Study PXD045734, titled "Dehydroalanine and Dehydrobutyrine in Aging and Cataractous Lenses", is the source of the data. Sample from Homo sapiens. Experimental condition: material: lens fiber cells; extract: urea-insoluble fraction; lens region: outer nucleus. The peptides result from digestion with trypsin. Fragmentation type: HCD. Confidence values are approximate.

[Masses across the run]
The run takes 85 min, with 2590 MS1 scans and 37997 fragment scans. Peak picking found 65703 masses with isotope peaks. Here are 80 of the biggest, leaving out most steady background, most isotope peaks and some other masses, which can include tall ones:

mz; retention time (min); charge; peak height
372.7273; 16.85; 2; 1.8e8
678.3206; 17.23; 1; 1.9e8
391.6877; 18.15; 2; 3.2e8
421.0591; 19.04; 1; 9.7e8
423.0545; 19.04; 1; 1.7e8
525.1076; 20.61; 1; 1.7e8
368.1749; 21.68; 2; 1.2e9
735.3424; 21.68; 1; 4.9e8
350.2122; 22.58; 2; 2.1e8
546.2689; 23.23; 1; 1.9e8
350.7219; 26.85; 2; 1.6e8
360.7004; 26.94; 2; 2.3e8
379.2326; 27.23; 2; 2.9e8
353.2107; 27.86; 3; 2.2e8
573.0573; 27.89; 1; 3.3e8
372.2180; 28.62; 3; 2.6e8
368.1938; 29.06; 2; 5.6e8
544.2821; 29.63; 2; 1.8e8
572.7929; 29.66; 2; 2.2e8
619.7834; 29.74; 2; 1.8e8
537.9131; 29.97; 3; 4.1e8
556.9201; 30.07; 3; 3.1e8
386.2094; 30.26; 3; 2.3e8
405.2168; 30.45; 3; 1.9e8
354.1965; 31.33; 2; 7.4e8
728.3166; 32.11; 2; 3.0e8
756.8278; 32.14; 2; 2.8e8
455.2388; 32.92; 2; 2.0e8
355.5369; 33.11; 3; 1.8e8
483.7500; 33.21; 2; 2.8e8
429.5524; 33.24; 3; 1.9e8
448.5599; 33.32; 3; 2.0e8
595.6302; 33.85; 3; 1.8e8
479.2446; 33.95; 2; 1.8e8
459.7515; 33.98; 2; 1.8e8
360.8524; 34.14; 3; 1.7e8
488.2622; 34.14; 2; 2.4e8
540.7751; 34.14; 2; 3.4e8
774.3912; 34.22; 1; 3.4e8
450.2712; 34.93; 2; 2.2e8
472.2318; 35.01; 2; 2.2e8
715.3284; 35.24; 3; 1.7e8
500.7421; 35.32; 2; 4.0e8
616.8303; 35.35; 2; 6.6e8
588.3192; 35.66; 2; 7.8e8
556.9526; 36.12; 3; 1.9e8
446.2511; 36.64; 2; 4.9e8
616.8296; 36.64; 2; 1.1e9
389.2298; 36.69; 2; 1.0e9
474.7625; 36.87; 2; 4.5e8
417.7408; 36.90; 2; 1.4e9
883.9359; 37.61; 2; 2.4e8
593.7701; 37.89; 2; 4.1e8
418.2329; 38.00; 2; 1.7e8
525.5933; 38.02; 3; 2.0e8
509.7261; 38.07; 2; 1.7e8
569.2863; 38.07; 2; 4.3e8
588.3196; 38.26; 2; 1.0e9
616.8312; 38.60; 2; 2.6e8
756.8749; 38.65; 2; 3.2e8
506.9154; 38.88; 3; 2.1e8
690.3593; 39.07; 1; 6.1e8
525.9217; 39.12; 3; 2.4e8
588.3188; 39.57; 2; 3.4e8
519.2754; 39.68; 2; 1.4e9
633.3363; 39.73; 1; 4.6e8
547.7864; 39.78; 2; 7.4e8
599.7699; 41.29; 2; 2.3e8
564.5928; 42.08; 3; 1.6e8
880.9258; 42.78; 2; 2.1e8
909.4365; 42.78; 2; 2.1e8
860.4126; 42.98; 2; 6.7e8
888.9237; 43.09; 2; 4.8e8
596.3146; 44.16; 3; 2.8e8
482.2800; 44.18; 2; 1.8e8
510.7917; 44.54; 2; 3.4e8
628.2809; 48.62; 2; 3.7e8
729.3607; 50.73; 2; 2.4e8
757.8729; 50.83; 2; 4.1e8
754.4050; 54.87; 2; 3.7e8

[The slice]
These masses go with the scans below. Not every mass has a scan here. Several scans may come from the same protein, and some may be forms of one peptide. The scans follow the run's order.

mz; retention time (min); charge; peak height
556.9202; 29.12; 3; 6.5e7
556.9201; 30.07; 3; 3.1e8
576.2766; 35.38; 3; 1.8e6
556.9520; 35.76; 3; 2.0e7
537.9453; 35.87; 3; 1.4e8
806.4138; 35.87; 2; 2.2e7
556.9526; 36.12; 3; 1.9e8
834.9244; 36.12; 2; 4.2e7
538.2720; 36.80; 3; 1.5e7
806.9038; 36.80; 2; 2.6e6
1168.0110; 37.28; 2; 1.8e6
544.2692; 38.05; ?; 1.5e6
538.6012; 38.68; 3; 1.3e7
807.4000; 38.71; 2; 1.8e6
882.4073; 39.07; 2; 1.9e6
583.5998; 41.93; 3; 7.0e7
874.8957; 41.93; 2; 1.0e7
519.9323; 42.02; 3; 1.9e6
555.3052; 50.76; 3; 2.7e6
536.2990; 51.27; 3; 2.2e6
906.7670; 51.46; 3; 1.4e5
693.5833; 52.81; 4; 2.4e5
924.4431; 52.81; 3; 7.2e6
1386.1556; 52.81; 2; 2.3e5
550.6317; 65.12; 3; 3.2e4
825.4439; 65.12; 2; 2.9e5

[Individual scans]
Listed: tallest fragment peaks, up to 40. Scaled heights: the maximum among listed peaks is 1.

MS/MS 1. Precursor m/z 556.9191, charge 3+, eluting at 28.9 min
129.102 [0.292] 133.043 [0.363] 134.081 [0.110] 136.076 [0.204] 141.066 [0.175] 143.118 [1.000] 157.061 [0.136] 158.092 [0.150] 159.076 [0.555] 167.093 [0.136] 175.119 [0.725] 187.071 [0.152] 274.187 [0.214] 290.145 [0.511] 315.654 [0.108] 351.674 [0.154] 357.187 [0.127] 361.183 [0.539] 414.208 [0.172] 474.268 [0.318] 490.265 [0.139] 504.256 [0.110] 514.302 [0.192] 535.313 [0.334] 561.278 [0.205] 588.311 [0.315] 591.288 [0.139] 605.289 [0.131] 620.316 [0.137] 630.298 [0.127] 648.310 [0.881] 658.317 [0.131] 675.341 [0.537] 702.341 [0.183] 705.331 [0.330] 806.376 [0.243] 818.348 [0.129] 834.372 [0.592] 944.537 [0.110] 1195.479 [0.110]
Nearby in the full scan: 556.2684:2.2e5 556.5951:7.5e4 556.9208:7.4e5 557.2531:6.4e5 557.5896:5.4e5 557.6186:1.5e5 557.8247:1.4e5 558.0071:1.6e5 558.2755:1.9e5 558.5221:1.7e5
Ions assigned:
| m/z | ion |
|---|---|
| 648.31 | b5 |
| 175.12 | y1 |
| 834.37 | b7 |
| 159.08 | GE-28 internal |
| 361.18 | y3 |
| 675.34 | y6 |
| 290.15 | y2 |
| 133.04 | imm C(cam) |
| 705.33 | b6 |
| 474.27 | y4 |
| 588.31 | y5 |
| 806.38 | a7 |
| 561.28 | b4 |
| 414.21 | b3 |
| 187.07 | GE internal |
| 158.09 | y1-17 |
| 620.32 | a5 |
| 658.32 | y6-17 |
| 818.35 | y7-17 |
| 630.30 | b5-18 |
| 134.08 | b2-18(2+) |
| 1195.48 | b10 |
| 315.65 | b5-18(2+) |
Assignment: (+57.02)-RAEFSGEC(+57.02)SNLADR - 70%
Protein: Beta-crystallin B1 (CRYBB1, P53674), if the peptide is right

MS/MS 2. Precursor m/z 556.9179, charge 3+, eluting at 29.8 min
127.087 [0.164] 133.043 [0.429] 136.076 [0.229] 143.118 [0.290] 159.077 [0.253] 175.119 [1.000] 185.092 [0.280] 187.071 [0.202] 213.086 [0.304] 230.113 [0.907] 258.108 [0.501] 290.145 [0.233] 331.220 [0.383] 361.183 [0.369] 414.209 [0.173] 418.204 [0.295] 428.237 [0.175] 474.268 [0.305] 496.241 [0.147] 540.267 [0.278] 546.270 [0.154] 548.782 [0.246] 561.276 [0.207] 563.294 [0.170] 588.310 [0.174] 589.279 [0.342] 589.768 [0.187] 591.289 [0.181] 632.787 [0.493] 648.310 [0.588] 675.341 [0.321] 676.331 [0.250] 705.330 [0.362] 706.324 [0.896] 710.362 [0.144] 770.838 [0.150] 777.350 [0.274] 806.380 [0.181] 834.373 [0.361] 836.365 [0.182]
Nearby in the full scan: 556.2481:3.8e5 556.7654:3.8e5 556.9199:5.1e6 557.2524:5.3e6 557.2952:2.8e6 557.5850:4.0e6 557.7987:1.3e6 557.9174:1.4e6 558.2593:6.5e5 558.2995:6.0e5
Ions assigned:
| m/z | ion |
|---|---|
| 175.12 | y1 |
| 648.31 | b5 |
| 133.04 | imm C(cam) |
| 361.18 | y3 |
| 705.33 | b6 |
| 834.37 | b7 |
| 675.34 | y6 |
| 474.27 | y4 |
| 290.15 | y2 |
| 561.28 | b4 |
| 806.38 | a7 |
| 588.31 | y5 |
| 414.21 | b3 |
Assignment: (+57.02)-RAEFSGEC(+57.02)SNLADR - 70%; or RAE(+57.02)FSGEC(+57.02)SNLADR - 5%
Localization is not certain.
Protein: Beta-crystallin B1 (CRYBB1, P53674), if the peptide is right

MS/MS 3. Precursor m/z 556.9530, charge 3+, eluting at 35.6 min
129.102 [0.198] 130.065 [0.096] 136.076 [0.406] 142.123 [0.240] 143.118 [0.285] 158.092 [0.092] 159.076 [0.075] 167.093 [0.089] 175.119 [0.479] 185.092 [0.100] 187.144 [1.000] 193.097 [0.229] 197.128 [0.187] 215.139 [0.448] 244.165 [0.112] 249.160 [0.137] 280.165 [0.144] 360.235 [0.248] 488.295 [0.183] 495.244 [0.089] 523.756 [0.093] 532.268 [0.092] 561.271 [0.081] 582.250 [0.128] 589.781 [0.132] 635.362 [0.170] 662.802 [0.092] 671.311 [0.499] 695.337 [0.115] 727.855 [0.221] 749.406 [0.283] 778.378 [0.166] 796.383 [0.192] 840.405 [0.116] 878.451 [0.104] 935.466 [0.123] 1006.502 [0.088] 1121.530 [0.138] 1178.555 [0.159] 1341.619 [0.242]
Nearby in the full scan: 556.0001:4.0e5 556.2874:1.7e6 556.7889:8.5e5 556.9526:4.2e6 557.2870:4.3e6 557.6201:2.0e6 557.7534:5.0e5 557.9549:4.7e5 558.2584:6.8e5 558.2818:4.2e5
Ions assigned:
| m/z | ion |
|---|---|
| 187.14 | a2 |
| 671.31 | y10(2+) |
| 175.12 | y1 |
| 215.14 | b2 |
| 136.08 | imm Y |
| 749.41 | y6 |
| 360.24 | y3 |
| 1341.62 | y10 |
| 727.86 | y11(2+) |
| 197.13 | b2-18 |
| 488.30 | y4 |
| 635.36 | y5 |
| 778.38 | y12(2+) |
| 1178.56 | y9 |
| 589.78 | y9(2+) |
| 935.47 | y7 |
| 523.76 | y8-17(2+) |
| 158.09 | y1-17 |
| 532.27 | y8(2+) |
| 662.80 | y10-17(2+) |
Assignment: ITIYDQE(+57.02)NFQGKR - 55%; or ITIYD(+57.02)QENFQGKR - 20%
Localization is not certain.
Protein: Beta-crystallin A3 (CRYBA1, P05813), if the peptide is right

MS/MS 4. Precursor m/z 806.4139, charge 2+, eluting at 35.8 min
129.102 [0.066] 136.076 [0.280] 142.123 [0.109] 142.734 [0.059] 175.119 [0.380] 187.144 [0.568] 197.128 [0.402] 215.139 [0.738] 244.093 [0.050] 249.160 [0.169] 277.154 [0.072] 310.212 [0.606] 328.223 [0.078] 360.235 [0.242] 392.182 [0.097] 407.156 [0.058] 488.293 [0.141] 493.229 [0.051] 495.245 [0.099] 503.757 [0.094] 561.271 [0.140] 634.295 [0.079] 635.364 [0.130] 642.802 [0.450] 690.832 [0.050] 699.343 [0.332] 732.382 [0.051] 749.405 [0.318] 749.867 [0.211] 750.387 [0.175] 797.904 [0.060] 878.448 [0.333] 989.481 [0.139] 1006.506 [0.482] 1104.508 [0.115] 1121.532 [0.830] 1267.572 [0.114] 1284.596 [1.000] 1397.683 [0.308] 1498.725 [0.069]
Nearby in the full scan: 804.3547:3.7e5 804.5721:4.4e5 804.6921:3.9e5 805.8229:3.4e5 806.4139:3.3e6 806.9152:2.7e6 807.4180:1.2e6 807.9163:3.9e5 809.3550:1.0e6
Ions assigned:
| m/z | ion |
|---|---|
| 1284.60 | y10 |
| 1121.53 | y9 |
| 215.14 | b2 |
| 310.21 | b3-18 |
| 187.14 | a2 |
| 1006.51 | y8 |
| 642.80 | y10(2+) |
| 197.13 | b2-18 |
| 175.12 | y1 |
| 878.45 | y7 |
| 699.34 | y11(2+) |
| 749.41 | y6 |
| 1397.68 | y11 |
| 136.08 | imm Y |
| 360.24 | y3 |
| 749.87 | y12(2+) |
| 249.16 | IY-28 internal |
| 488.29 | y4 |
| 561.27 | y9(2+) |
| 989.48 | y8-17 |
| 635.36 | y5 |
| 1104.51 | y9-17 |
| 1267.57 | y10-17 |
| 495.25 | y8-17(2+) |
| 392.18 | IYD internal |
| 503.76 | y8(2+) |
| 328.22 | b3 |
| 277.15 | IY internal |
| 1498.73 | y12 |
| 407.16 | YDQ internal |
| 493.23 | TIYD internal |
| 732.38 | y6-17 |
| 690.83 | y11-17(2+) |
| 244.09 | DQ internal |
Assignment: ITIYDQENFQGKR - 99%
Protein: Beta-crystallin A3 (CRYBA1, P05813)

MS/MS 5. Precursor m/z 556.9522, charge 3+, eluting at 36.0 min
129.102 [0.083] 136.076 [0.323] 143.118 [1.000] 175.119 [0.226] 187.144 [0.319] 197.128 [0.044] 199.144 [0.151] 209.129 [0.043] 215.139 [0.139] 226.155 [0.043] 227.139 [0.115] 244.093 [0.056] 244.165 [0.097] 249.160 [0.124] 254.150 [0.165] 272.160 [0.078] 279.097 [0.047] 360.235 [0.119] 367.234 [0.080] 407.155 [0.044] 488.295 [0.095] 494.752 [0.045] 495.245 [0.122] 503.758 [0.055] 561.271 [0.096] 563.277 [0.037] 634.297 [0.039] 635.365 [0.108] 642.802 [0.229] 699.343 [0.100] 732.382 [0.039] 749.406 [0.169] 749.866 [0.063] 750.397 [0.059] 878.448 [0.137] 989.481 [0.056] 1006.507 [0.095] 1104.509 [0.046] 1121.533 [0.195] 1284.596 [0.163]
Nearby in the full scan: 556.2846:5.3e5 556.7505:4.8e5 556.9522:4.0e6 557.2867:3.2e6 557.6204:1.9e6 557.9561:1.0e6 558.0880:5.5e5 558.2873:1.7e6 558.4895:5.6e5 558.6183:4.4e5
Relative to scan 4, the neutral mass is about 57.02 Da heavier. Recurring here: that scan's y8, y8(2+), y9, y9(2+), y10, y10(2+), y11(2+) and y12(2+). Moved by the same mass: scan 4's b2 to 272.16.
Ions assigned:
| m/z | ion |
|---|---|
| 143.12 | a1 |
| 136.08 | imm Y |
| 187.14 | TI-28 internal |
| 642.80 | y10(2+) |
| 175.12 | y1 |
| 1121.53 | y9 |
| 749.41 | y6 |
| 254.15 | b2-18 |
| 1284.60 | y10 |
| 215.14 | TI internal |
| 878.45 | y7 |
| 495.25 | y8-17(2+) |
| 360.24 | y3 |
| 635.37 | y5 |
| 699.34 | y11(2+) |
| 244.17 | a2 |
| 561.27 | y9(2+) |
| 1006.51 | y8 |
| 488.30 | y4 |
| 367.23 | b3-18 |
| 272.16 | b2 |
| 749.87 | y12(2+) |
| 244.09 | DQ internal |
| 989.48 | y8-17 |
| 503.76 | y8(2+) |
| 279.10 | YD internal |
| 1104.51 | y9-17 |
| 494.75 | y8-18(2+) |
| 407.16 | YDQ internal |
| 197.13 | TI-18 internal |
| 732.38 | y6-17 |
Assignment: (+57.02)-ITIYDQENFQGKR - 85%
Protein: Beta-crystallin A3 (CRYBA1, P05813)

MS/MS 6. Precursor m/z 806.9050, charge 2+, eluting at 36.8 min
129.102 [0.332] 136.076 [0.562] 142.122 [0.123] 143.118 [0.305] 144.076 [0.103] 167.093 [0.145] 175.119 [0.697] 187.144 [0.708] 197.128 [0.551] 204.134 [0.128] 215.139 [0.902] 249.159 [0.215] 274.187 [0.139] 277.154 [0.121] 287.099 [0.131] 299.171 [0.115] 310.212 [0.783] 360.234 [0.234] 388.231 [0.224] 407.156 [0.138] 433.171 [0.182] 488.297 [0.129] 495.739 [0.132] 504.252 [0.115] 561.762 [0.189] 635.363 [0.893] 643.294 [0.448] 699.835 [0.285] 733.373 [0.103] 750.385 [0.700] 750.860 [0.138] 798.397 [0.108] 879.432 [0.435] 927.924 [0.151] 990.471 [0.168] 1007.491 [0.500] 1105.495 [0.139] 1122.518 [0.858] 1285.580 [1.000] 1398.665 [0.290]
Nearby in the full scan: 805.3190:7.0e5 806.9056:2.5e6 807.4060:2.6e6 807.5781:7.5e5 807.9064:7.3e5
Relative to scan 4, this peptide measures about 0.98 Da heavier. Shared peaks include that scan's b2, y1, y3, y4 and y5. Shifted by that mass, divided by the ion's charge: scan 4's y6 to 750.39, y7 to 879.43, y8 to 1007.49, y8(2+) to 504.25, y9 to 1122.52.
Ions assigned:
| m/z | ion |
|---|---|
| 1285.58 | y10 |
| 215.14 | b2 |
| 635.36 | y5 |
| 1122.52 | y9 |
| 310.21 | b3-18 |
| 187.14 | a2 |
| 750.39 | y6 |
| 175.12 | y1 |
| 136.08 | imm Y |
| 197.13 | b2-18 |
| 1007.49 | y8 |
| 643.29 | y10(2+) |
| 879.43 | y7 |
| 1398.67 | y11 |
| 699.84 | y11(2+) |
| 360.23 | y3 |
| 249.16 | IY-28 internal |
| 561.76 | y9(2+) |
| 990.47 | y8-17 |
| 1105.50 | y9-17 |
| 407.16 | YDQ internal |
| 495.74 | y8-17(2+) |
| 488.30 | y4 |
| 277.15 | IY internal |
| 504.25 | y8(2+) |
Assignment: ITIYDQEN(+0.98)FQGKR - 99%
Protein: Beta-crystallin A3 (CRYBA1, P05813)

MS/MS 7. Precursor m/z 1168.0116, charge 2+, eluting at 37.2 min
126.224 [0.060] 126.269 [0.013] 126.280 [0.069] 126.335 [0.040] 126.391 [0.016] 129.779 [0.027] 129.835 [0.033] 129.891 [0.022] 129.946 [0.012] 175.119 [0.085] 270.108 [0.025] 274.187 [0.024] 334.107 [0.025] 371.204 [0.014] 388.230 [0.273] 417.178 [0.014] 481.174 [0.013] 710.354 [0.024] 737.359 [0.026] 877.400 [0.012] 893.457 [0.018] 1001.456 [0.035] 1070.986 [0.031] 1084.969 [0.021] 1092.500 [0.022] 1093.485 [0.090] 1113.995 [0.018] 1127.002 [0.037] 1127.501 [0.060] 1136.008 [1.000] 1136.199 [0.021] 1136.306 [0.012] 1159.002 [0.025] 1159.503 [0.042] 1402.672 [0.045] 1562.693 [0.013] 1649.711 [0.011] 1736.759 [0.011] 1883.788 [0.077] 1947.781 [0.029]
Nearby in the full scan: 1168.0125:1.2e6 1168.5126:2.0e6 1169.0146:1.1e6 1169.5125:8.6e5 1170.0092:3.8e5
Ions assigned:
| m/z | ion |
|---|---|
| 1136.01 | prec-64(2+) |
| 388.23 | y3 |
| 175.12 | y1 |
| 1883.79 | b16-64 |
| 1402.67 | y12-17 |
| 1159.50 | prec-17(2+) |
| 1001.46 | y17(2+) |
| 1947.78 | b16 |
| 737.36 | y6 |
| 1159.00 | prec-18(2+) |
| 334.11 | b2 |
| 270.11 | b2-64 |
| 274.19 | y2 |
| 710.35 | y12(2+) |
| 1092.50 | y9-17 |
| 893.46 | y7 |
| 371.20 | y3-17 |
| 417.18 | b3-64 |
| 1562.69 | y13-17 |
| 481.17 | b3 |
| 877.40 | y15(2+) |
| 1736.76 | y15-17 |
Assignment: (+57.02)-M(+15.99)EFTSSC(+57.02)PNVSERSFDNVR - 65%; or M(+15.99)E(+57.02)FTSSC(+57.02)PNVSERSFDNVR - 10%
Localization is not certain.
Protein: Beta-crystallin A3 (CRYBA1, P05813), if the peptide is right

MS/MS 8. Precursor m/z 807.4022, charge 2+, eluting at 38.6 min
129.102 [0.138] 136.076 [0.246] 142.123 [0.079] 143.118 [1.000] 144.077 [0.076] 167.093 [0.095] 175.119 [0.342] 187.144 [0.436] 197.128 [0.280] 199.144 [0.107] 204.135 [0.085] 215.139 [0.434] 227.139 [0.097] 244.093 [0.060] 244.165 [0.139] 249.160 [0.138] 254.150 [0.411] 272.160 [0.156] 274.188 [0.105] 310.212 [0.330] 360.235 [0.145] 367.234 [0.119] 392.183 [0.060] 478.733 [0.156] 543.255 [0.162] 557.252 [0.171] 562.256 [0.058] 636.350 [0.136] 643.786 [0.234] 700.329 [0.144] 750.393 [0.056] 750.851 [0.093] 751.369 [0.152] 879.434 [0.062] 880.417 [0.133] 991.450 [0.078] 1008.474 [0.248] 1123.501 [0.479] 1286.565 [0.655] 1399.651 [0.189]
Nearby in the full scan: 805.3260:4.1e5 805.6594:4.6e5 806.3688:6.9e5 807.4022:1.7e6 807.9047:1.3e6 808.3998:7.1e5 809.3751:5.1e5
Compared with scan 6, this peptide measures about 0.99 Da heavier. Shared peaks include scan 6's b2, y1 and y3. Shifted by that mass: that scan's y5 to 636.35, y6 to 751.37, y7 to 880.42, y8 to 1008.47, y9 to 1123.50.
Ions assigned:
| m/z | ion |
|---|---|
| 1286.57 | y10 |
| 1123.50 | y9 |
| 187.14 | a2 |
| 215.14 | b2 |
| 175.12 | y1 |
| 310.21 | b3-18 |
| 197.13 | b2-18 |
| 1008.47 | y8 |
| 136.08 | imm Y |
| 643.79 | y10(2+) |
| 1399.65 | y11 |
| 751.37 | y6 |
| 360.24 | y3 |
| 700.33 | y11(2+) |
| 636.35 | y5 |
| 880.42 | y7 |
| 750.85 | y12(2+) |
| 991.45 | y8-17 |
| 392.18 | IYD internal |
| 244.09 | DQ internal |
| 562.26 | y9(2+) |
Assignment: ITIYDQEN(+0.98)FQ(+0.98)GKR - 90%; or ITIYDQ(+0.98)ENFQ(+0.98)GKR - 5%
Localization is not certain.
Protein: Beta-crystallin A3 (CRYBA1, P05813)

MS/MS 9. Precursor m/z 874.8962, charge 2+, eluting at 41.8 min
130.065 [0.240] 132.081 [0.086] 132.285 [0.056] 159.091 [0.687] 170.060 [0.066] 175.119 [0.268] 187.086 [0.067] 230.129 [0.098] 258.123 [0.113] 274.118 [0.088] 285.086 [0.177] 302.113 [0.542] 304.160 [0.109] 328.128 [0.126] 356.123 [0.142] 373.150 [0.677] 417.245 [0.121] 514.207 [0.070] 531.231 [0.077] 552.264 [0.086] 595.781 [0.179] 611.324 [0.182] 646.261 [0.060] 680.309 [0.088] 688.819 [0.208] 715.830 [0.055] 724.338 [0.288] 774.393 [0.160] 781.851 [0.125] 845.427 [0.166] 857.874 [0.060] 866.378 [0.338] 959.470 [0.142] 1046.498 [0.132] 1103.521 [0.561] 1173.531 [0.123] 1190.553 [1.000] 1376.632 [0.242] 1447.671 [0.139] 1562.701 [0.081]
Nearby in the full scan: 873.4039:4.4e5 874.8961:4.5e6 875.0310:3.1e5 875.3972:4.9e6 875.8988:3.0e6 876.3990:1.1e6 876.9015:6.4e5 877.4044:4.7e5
Ions assigned:
| m/z | ion |
|---|---|
| 1190.55 | y10 |
| 159.09 | imm W |
| 373.15 | b3 |
| 1103.52 | y9 |
| 302.11 | b2 |
| 866.38 | prec-17(2+) |
| 724.34 | y12(2+) |
| 175.12 | y1 |
| 1376.63 | y11 |
| 688.82 | y11(2+) |
| 611.32 | y4 |
| 595.78 | y10(2+) |
| 845.43 | y6 |
| 774.39 | y5 |
| 959.47 | y7 |
| 1447.67 | y12 |
| 1046.50 | y8 |
| 781.85 | y13(2+) |
| 1173.53 | y10-17 |
| 417.25 | y3 |
| 258.12 | AW internal |
| 304.16 | y2 |
| 230.13 | AW-28 internal |
| 680.31 | y11-17(2+) |
| 274.12 | a2 |
| 552.26 | y9(2+) |
| 1562.70 | y13 |
| 646.26 | b5 |
| 715.83 | y12-17(2+) |
Assignment: WDAWSGSNAYH(+57.02)IER - 90%
Protein: Beta-crystallin A3 (CRYBA1, P05813)

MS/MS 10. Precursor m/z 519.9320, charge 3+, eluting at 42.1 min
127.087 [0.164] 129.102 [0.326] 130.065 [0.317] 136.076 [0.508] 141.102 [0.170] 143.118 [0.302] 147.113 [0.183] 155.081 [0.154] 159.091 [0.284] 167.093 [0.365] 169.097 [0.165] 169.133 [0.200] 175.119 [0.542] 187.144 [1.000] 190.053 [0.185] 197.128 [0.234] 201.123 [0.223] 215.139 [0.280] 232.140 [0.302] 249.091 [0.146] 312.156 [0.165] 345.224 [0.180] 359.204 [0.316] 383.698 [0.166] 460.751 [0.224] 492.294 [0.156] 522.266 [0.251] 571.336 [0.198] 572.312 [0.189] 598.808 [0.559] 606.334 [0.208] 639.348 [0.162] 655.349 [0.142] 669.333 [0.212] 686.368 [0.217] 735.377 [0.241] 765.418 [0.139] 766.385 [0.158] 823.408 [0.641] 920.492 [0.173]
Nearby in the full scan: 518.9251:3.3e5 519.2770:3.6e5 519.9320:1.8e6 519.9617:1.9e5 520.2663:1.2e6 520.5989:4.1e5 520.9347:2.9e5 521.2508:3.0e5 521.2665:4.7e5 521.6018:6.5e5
Ions assigned:
| m/z | ion |
|---|---|
| 823.41 | b6 |
| 598.81 | y9(2+) |
| 175.12 | y1 |
| 232.14 | y2 |
| 735.38 | y6 |
| 460.75 | y7(2+) |
| 606.33 | y5 |
| 345.22 | y3 |
| 920.49 | y7 |
| 492.29 | y4 |
| 249.09 | b2 |
| 655.35 | y10(2+) |
Assignment: M(+15.99)TIFEK(+57.02)ENFIGR - 70%
Protein: Beta-crystallin A3 (CRYBA1, P05813), if the peptide is right

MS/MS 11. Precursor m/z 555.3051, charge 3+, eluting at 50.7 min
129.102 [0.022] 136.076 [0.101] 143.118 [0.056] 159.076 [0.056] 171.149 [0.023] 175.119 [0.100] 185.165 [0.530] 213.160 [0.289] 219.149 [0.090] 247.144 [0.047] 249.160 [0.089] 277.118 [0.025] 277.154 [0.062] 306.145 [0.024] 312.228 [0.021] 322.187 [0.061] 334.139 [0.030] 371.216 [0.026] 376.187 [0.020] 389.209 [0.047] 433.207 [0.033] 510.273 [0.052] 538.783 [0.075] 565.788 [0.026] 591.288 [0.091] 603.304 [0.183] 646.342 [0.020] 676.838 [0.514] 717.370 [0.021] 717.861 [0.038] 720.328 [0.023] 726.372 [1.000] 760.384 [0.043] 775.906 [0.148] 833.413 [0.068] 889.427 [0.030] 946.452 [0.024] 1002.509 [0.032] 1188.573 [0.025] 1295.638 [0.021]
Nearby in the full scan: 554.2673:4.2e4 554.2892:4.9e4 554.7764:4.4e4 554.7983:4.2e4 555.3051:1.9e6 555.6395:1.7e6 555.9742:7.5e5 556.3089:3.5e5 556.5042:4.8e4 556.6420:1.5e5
Ions assigned:
| m/z | ion |
|---|---|
| 726.37 | y11(2+) |
| 185.17 | a2 |
| 676.84 | y10(2+) |
| 213.16 | b2 |
| 603.30 | y9(2+) |
| 775.91 | y12(2+) |
| 175.12 | y1 |
| 219.15 | VF-28 internal |
| 510.27 | y8(2+) |
| 389.21 | y6(2+) |
| 247.14 | VF internal |
| 760.38 | y6-17 |
| 717.86 | y11-17(2+) |
| 433.21 | VFE(+57.02) internal |
| 1002.51 | y8-17 |
| 889.43 | y7-17 |
| 334.14 | FE(+57.02) internal |
| 371.22 | y3-17 |
| 1188.57 | y9-17 |
| 306.15 | FE(+57.02)-28 internal |
| 312.23 | b3 |
| 717.37 | y11-18(2+) |
| 646.34 | y5-17 |
Assignment: LVVFE(+57.02)LENFQGRR - 70%
Protein: Beta-crystallin B1 (CRYBB1, P53674), if the peptide is right

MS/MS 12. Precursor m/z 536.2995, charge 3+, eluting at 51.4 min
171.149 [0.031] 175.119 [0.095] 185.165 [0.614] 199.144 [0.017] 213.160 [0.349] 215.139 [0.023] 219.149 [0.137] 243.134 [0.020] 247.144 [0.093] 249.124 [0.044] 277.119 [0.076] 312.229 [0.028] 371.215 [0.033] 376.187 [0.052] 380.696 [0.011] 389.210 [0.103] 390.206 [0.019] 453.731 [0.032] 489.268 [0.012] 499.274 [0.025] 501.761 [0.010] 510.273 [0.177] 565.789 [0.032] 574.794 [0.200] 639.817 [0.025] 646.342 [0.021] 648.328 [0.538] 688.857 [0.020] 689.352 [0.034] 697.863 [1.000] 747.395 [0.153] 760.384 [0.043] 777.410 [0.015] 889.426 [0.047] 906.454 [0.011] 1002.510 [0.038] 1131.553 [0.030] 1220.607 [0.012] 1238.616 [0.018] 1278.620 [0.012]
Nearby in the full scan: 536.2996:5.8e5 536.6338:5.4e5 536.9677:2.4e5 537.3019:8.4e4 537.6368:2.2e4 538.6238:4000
Ions assigned:
| m/z | ion |
|---|---|
| 697.86 | y11(2+) |
| 185.17 | a2 |
| 648.33 | y10(2+) |
| 213.16 | b2 |
| 574.79 | y9(2+) |
| 510.27 | y8(2+) |
| 747.40 | y12(2+) |
| 219.15 | VF-28 internal |
| 389.21 | y6(2+) |
| 175.12 | y1 |
| 247.14 | VF internal |
| 277.12 | FE internal |
| 376.19 | VFE internal |
| 889.43 | y7-17 |
| 249.12 | FE-28 internal |
| 760.38 | y6-17 |
| 1002.51 | y8-17 |
| 689.35 | y11-17(2+) |
| 371.22 | y3-17 |
| 565.79 | y9-18(2+) |
| 453.73 | y7(2+) |
| 171.15 | VV-28 internal |
| 1131.55 | y9-17 |
| 312.23 | b3 |
| 499.27 | y4-17 |
| 639.82 | y10-17(2+) |
| 215.14 | EL-28 internal |
| 646.34 | y5-17 |
| 243.13 | EL internal |
| 688.86 | y11-18(2+) |
| 199.14 | VV internal |
| 777.41 | y6 |
| 1278.62 | y10-17 |
| 489.27 | VFEL internal |
| 380.70 | y6-17(2+) |
| 906.45 | y7 |
| 501.76 | y8-17(2+) |
Assignment: LVVFELENFQGRR - 99%
Protein: Beta-crystallin B1 (CRYBB1, P53674)

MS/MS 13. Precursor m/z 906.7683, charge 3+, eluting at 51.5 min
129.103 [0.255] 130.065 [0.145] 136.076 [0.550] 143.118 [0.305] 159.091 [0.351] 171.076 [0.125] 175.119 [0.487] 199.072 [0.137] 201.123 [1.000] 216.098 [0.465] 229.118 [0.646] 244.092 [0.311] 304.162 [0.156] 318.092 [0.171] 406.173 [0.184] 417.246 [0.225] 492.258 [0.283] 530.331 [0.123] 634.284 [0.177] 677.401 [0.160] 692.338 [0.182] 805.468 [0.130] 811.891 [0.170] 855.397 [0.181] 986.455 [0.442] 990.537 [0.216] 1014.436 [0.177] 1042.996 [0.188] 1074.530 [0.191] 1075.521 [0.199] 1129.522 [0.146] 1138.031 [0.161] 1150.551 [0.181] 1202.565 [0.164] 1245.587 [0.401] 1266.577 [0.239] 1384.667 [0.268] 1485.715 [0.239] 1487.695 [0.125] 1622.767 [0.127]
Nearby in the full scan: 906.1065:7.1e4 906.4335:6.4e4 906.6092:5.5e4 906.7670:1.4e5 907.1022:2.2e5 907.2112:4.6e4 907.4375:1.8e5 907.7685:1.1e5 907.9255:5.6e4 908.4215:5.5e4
Ions assigned:
| m/z | ion |
|---|---|
| 201.12 | a2 |
| 229.12 | b2 |
| 136.08 | imm Y |
| 175.12 | y1 |
| 216.10 | SGA internal |
| 986.46 | y16(2+) |
| 1245.59 | y21(2+) |
| 159.09 | imm W |
| 1384.67 | y11 |
| 1485.72 | y12 |
| 417.25 | y3 |
| 990.54 | y8 |
| 1043.00 | y17(2+) |
| 406.17 | SGAW(+3.99) internal |
| 634.28 | b6 |
| 811.89 | y13(2+) |
| 1138.03 | y18(2+) |
| 677.40 | y5 |
| 304.16 | y2 |
| 1129.52 | y18-17(2+) |
| 1622.77 | y13 |
| 530.33 | y4 |
Assignment: VESGAW(+3.99)IGYEHTSFC(+57.02)GQQFILER - 90%
Protein: Beta-crystallin A3 (CRYBA1, P05813)

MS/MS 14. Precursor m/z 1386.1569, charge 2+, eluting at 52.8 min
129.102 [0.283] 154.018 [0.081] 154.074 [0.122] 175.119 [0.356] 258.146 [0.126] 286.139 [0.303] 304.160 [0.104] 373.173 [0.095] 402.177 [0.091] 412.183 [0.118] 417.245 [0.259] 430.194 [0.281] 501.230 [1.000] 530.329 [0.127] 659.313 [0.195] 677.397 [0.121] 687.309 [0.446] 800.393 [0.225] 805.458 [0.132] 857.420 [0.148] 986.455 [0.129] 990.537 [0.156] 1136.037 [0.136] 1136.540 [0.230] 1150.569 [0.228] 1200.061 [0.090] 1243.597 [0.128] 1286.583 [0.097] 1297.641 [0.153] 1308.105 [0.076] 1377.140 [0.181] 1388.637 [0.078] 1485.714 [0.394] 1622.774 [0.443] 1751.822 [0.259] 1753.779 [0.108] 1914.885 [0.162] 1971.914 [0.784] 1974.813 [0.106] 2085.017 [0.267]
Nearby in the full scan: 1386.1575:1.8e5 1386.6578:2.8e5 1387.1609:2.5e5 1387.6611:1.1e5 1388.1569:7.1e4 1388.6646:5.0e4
Against scan 13, this peptide measures about 53.02 Da heavier. The peaks in common include scan 13's y2, y3, y4, y5, y8, y12, y13 and y16(2+). Moved by the same mass: scan 13's b6 to 687.31.
Ions assigned:
| m/z | ion |
|---|---|
| 501.23 | b5 |
| 1971.91 | y16 |
| 687.31 | b6 |
| 1622.77 | y13 |
| 1485.71 | y12 |
| 175.12 | y1 |
| 286.14 | b2 |
| 129.10 | a1 |
| 430.19 | b4 |
| 417.25 | y3 |
| 1751.82 | y14 |
| 1136.54 | y18(2+)+i |
| 1150.57 | y9 |
| 800.39 | b7 |
| 659.31 | a6 |
| 1377.14 | prec-18(2+) |
| 1914.89 | y15 |
| 990.54 | y8 |
| 1297.64 | y10 |
| 857.42 | b8 |
| 1136.04 | y18(2+) |
| 805.46 | y6 |
| 986.46 | y16(2+) |
| 1243.60 | y21(2+) |
| 530.33 | y4 |
| 258.15 | a2 |
| 677.40 | y5 |
| 412.18 | b4-18 |
| 304.16 | y2 |
| 1286.58 | b11 |
| 373.17 | b3 |
| 402.18 | SGAW internal |
| 1200.06 | y20(2+) |
| 1308.11 | y22(2+) |
Assignment: (+57.02)-VESGAWIGYEHTSFC(+57.02)GQQFILER - 90%
Protein: Beta-crystallin A3 (CRYBA1, P05813)

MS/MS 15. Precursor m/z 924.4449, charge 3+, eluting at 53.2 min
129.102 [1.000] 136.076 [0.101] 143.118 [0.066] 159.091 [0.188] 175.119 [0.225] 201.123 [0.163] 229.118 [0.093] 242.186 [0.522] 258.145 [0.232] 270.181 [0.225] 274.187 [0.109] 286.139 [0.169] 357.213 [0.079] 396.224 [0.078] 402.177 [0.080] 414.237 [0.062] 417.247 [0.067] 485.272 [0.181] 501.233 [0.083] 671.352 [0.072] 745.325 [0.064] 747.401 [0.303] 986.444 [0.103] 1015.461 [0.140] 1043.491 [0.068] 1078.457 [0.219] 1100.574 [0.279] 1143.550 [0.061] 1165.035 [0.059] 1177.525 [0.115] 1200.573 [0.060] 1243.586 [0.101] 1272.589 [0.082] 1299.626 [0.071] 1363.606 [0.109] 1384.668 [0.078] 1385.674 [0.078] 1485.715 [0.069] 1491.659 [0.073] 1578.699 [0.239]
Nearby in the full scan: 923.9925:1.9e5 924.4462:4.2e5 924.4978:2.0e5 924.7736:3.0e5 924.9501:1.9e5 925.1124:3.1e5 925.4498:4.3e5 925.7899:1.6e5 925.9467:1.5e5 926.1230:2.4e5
Ions assigned:
| m/z | ion |
|---|---|
| 129.10 | a1 |
| 258.15 | a2 |
| 175.12 | y1 |
| 159.09 | imm W |
| 286.14 | b2 |
| 986.44 | y16(2+) |
| 1243.59 | y21(2+) |
| 136.08 | imm Y |
| 501.23 | b5 |
| 402.18 | SGAW internal |
| 1385.67 | y11+i |
| 1384.67 | y11 |
| 1485.72 | y12 |
| 417.25 | y3 |
Assignment: (+57.02)-VESGAWIGYEHTSFC(+57.02)GQQFILER - 30%; or VE(+57.02)SGAWIGYEHTSFC(+57.02)GQQFILER - 10%
Localization is not certain.
Protein: Beta-crystallin A3 (CRYBA1, P05813), if the peptide is right

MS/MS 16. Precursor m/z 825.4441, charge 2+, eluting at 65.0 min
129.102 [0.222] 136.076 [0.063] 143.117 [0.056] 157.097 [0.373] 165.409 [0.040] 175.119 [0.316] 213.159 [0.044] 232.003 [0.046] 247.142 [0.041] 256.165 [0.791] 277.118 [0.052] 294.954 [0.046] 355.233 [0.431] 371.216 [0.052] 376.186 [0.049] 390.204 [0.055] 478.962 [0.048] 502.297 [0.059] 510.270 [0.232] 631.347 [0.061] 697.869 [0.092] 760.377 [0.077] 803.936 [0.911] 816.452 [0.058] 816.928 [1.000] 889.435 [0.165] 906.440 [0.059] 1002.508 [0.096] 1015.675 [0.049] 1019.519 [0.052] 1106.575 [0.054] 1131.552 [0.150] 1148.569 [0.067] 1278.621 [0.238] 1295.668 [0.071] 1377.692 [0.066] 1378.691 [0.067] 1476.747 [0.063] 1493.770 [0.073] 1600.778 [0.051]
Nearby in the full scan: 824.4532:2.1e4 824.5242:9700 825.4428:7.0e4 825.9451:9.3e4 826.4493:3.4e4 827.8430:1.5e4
Against scan 12, this peptide measures about 43.00 Da heavier. Shared peaks include that scan's y1, y7, y8(2+) and y11(2+). Moved by the same mass: scan 12's b3 to 355.23.
Ions assigned:
| m/z | ion |
|---|---|
| 816.93 | prec-17(2+) |
| 256.17 | b2 |
| 355.23 | b3 |
| 157.10 | b1 |
| 175.12 | y1 |
| 1278.62 | y10-17 |
| 510.27 | y8(2+) |
| 129.10 | a1 |
| 889.44 | y7-17 |
| 1131.55 | y9-17 |
| 1002.51 | y8-17 |
| 697.87 | y11(2+) |
| 760.38 | y6-17 |
| 1493.77 | y12 |
| 1295.67 | y10 |
| 1378.69 | y11-17+i |
| 1148.57 | y9 |
| 1377.69 | y11-17 |
| 1476.75 | y12-17 |
| 631.35 | b5 |
| 906.44 | y7 |
| 502.30 | b4 |
| 816.45 | prec-18(2+) |
| 390.20 | FEL internal |
| 277.12 | FE internal |
| 1019.52 | y8 |
| 371.22 | y3-17 |
| 376.19 | VFE internal |
| 247.14 | VF internal |
Assignment: (+43.01)-LVVFELENFQGRR - 90%
Protein: Beta-crystallin B1 (CRYBB1, P53674)

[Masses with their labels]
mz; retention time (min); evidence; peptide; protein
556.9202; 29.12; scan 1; (+57.02)-RAEFSGEC(+57.02)SNLADR (uncertain); CRYBB1, if the peptide is right
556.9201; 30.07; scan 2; (+57.02)-RAEFSGEC(+57.02)SNLADR (uncertain); CRYBB1, if the peptide is right
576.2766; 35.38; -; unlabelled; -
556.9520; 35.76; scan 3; ITIYDQE(+57.02)NFQGKR (uncertain); CRYBA1, if the peptide is right
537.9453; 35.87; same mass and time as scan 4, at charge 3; ITIYDQENFQGKR; CRYBA1
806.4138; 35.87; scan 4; ITIYDQENFQGKR; CRYBA1
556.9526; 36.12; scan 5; (+57.02)-ITIYDQENFQGKR; CRYBA1
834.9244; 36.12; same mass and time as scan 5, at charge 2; (+57.02)-ITIYDQENFQGKR; CRYBA1
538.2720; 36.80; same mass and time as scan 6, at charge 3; ITIYDQEN(+0.98)FQGKR; CRYBA1
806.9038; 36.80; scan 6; ITIYDQEN(+0.98)FQGKR; CRYBA1
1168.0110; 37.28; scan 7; (+57.02)-M(+15.99)EFTSSC(+57.02)PNVSERSFDNVR (uncertain); CRYBA1, if the peptide is right
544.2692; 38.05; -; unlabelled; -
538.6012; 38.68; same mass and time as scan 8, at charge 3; ITIYDQEN(+0.98)FQ(+0.98)GKR (site uncertain); CRYBA1
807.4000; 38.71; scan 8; ITIYDQEN(+0.98)FQ(+0.98)GKR (site uncertain); CRYBA1
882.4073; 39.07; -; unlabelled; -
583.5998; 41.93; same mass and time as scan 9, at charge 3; WDAWSGSNAYH(+57.02)IER; CRYBA1
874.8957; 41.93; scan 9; WDAWSGSNAYH(+57.02)IER; CRYBA1
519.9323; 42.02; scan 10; M(+15.99)TIFEK(+57.02)ENFIGR (uncertain); CRYBA1, if the peptide is right
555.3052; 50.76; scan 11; LVVFE(+57.02)LENFQGRR (uncertain); CRYBB1, if the peptide is right
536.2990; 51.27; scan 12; LVVFELENFQGRR; CRYBB1
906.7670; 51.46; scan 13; VESGAW(+3.99)IGYEHTSFC(+57.02)GQQFILER; CRYBA1
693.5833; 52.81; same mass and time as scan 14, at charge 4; (+57.02)-VESGAWIGYEHTSFC(+57.02)GQQFILER; CRYBA1
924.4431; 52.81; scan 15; (+57.02)-VESGAWIGYEHTSFC(+57.02)GQQFILER (only a guess); CRYBA1, if the peptide is right
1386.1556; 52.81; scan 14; (+57.02)-VESGAWIGYEHTSFC(+57.02)GQQFILER; CRYBA1
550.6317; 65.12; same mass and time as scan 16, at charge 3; (+43.01)-LVVFELENFQGRR; CRYBB1
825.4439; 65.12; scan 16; (+43.01)-LVVFELENFQGRR; CRYBB1

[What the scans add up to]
- Scans 4, 5, 6, 8, 9, 13 and 14: 3 peptides of Beta-crystallin A3 (CRYBA1, P05813). These scans cover residues 33-45, 68-90 and 96-109 of its 215 residues. Scans 3, 7, 10 and 15 may belong here too.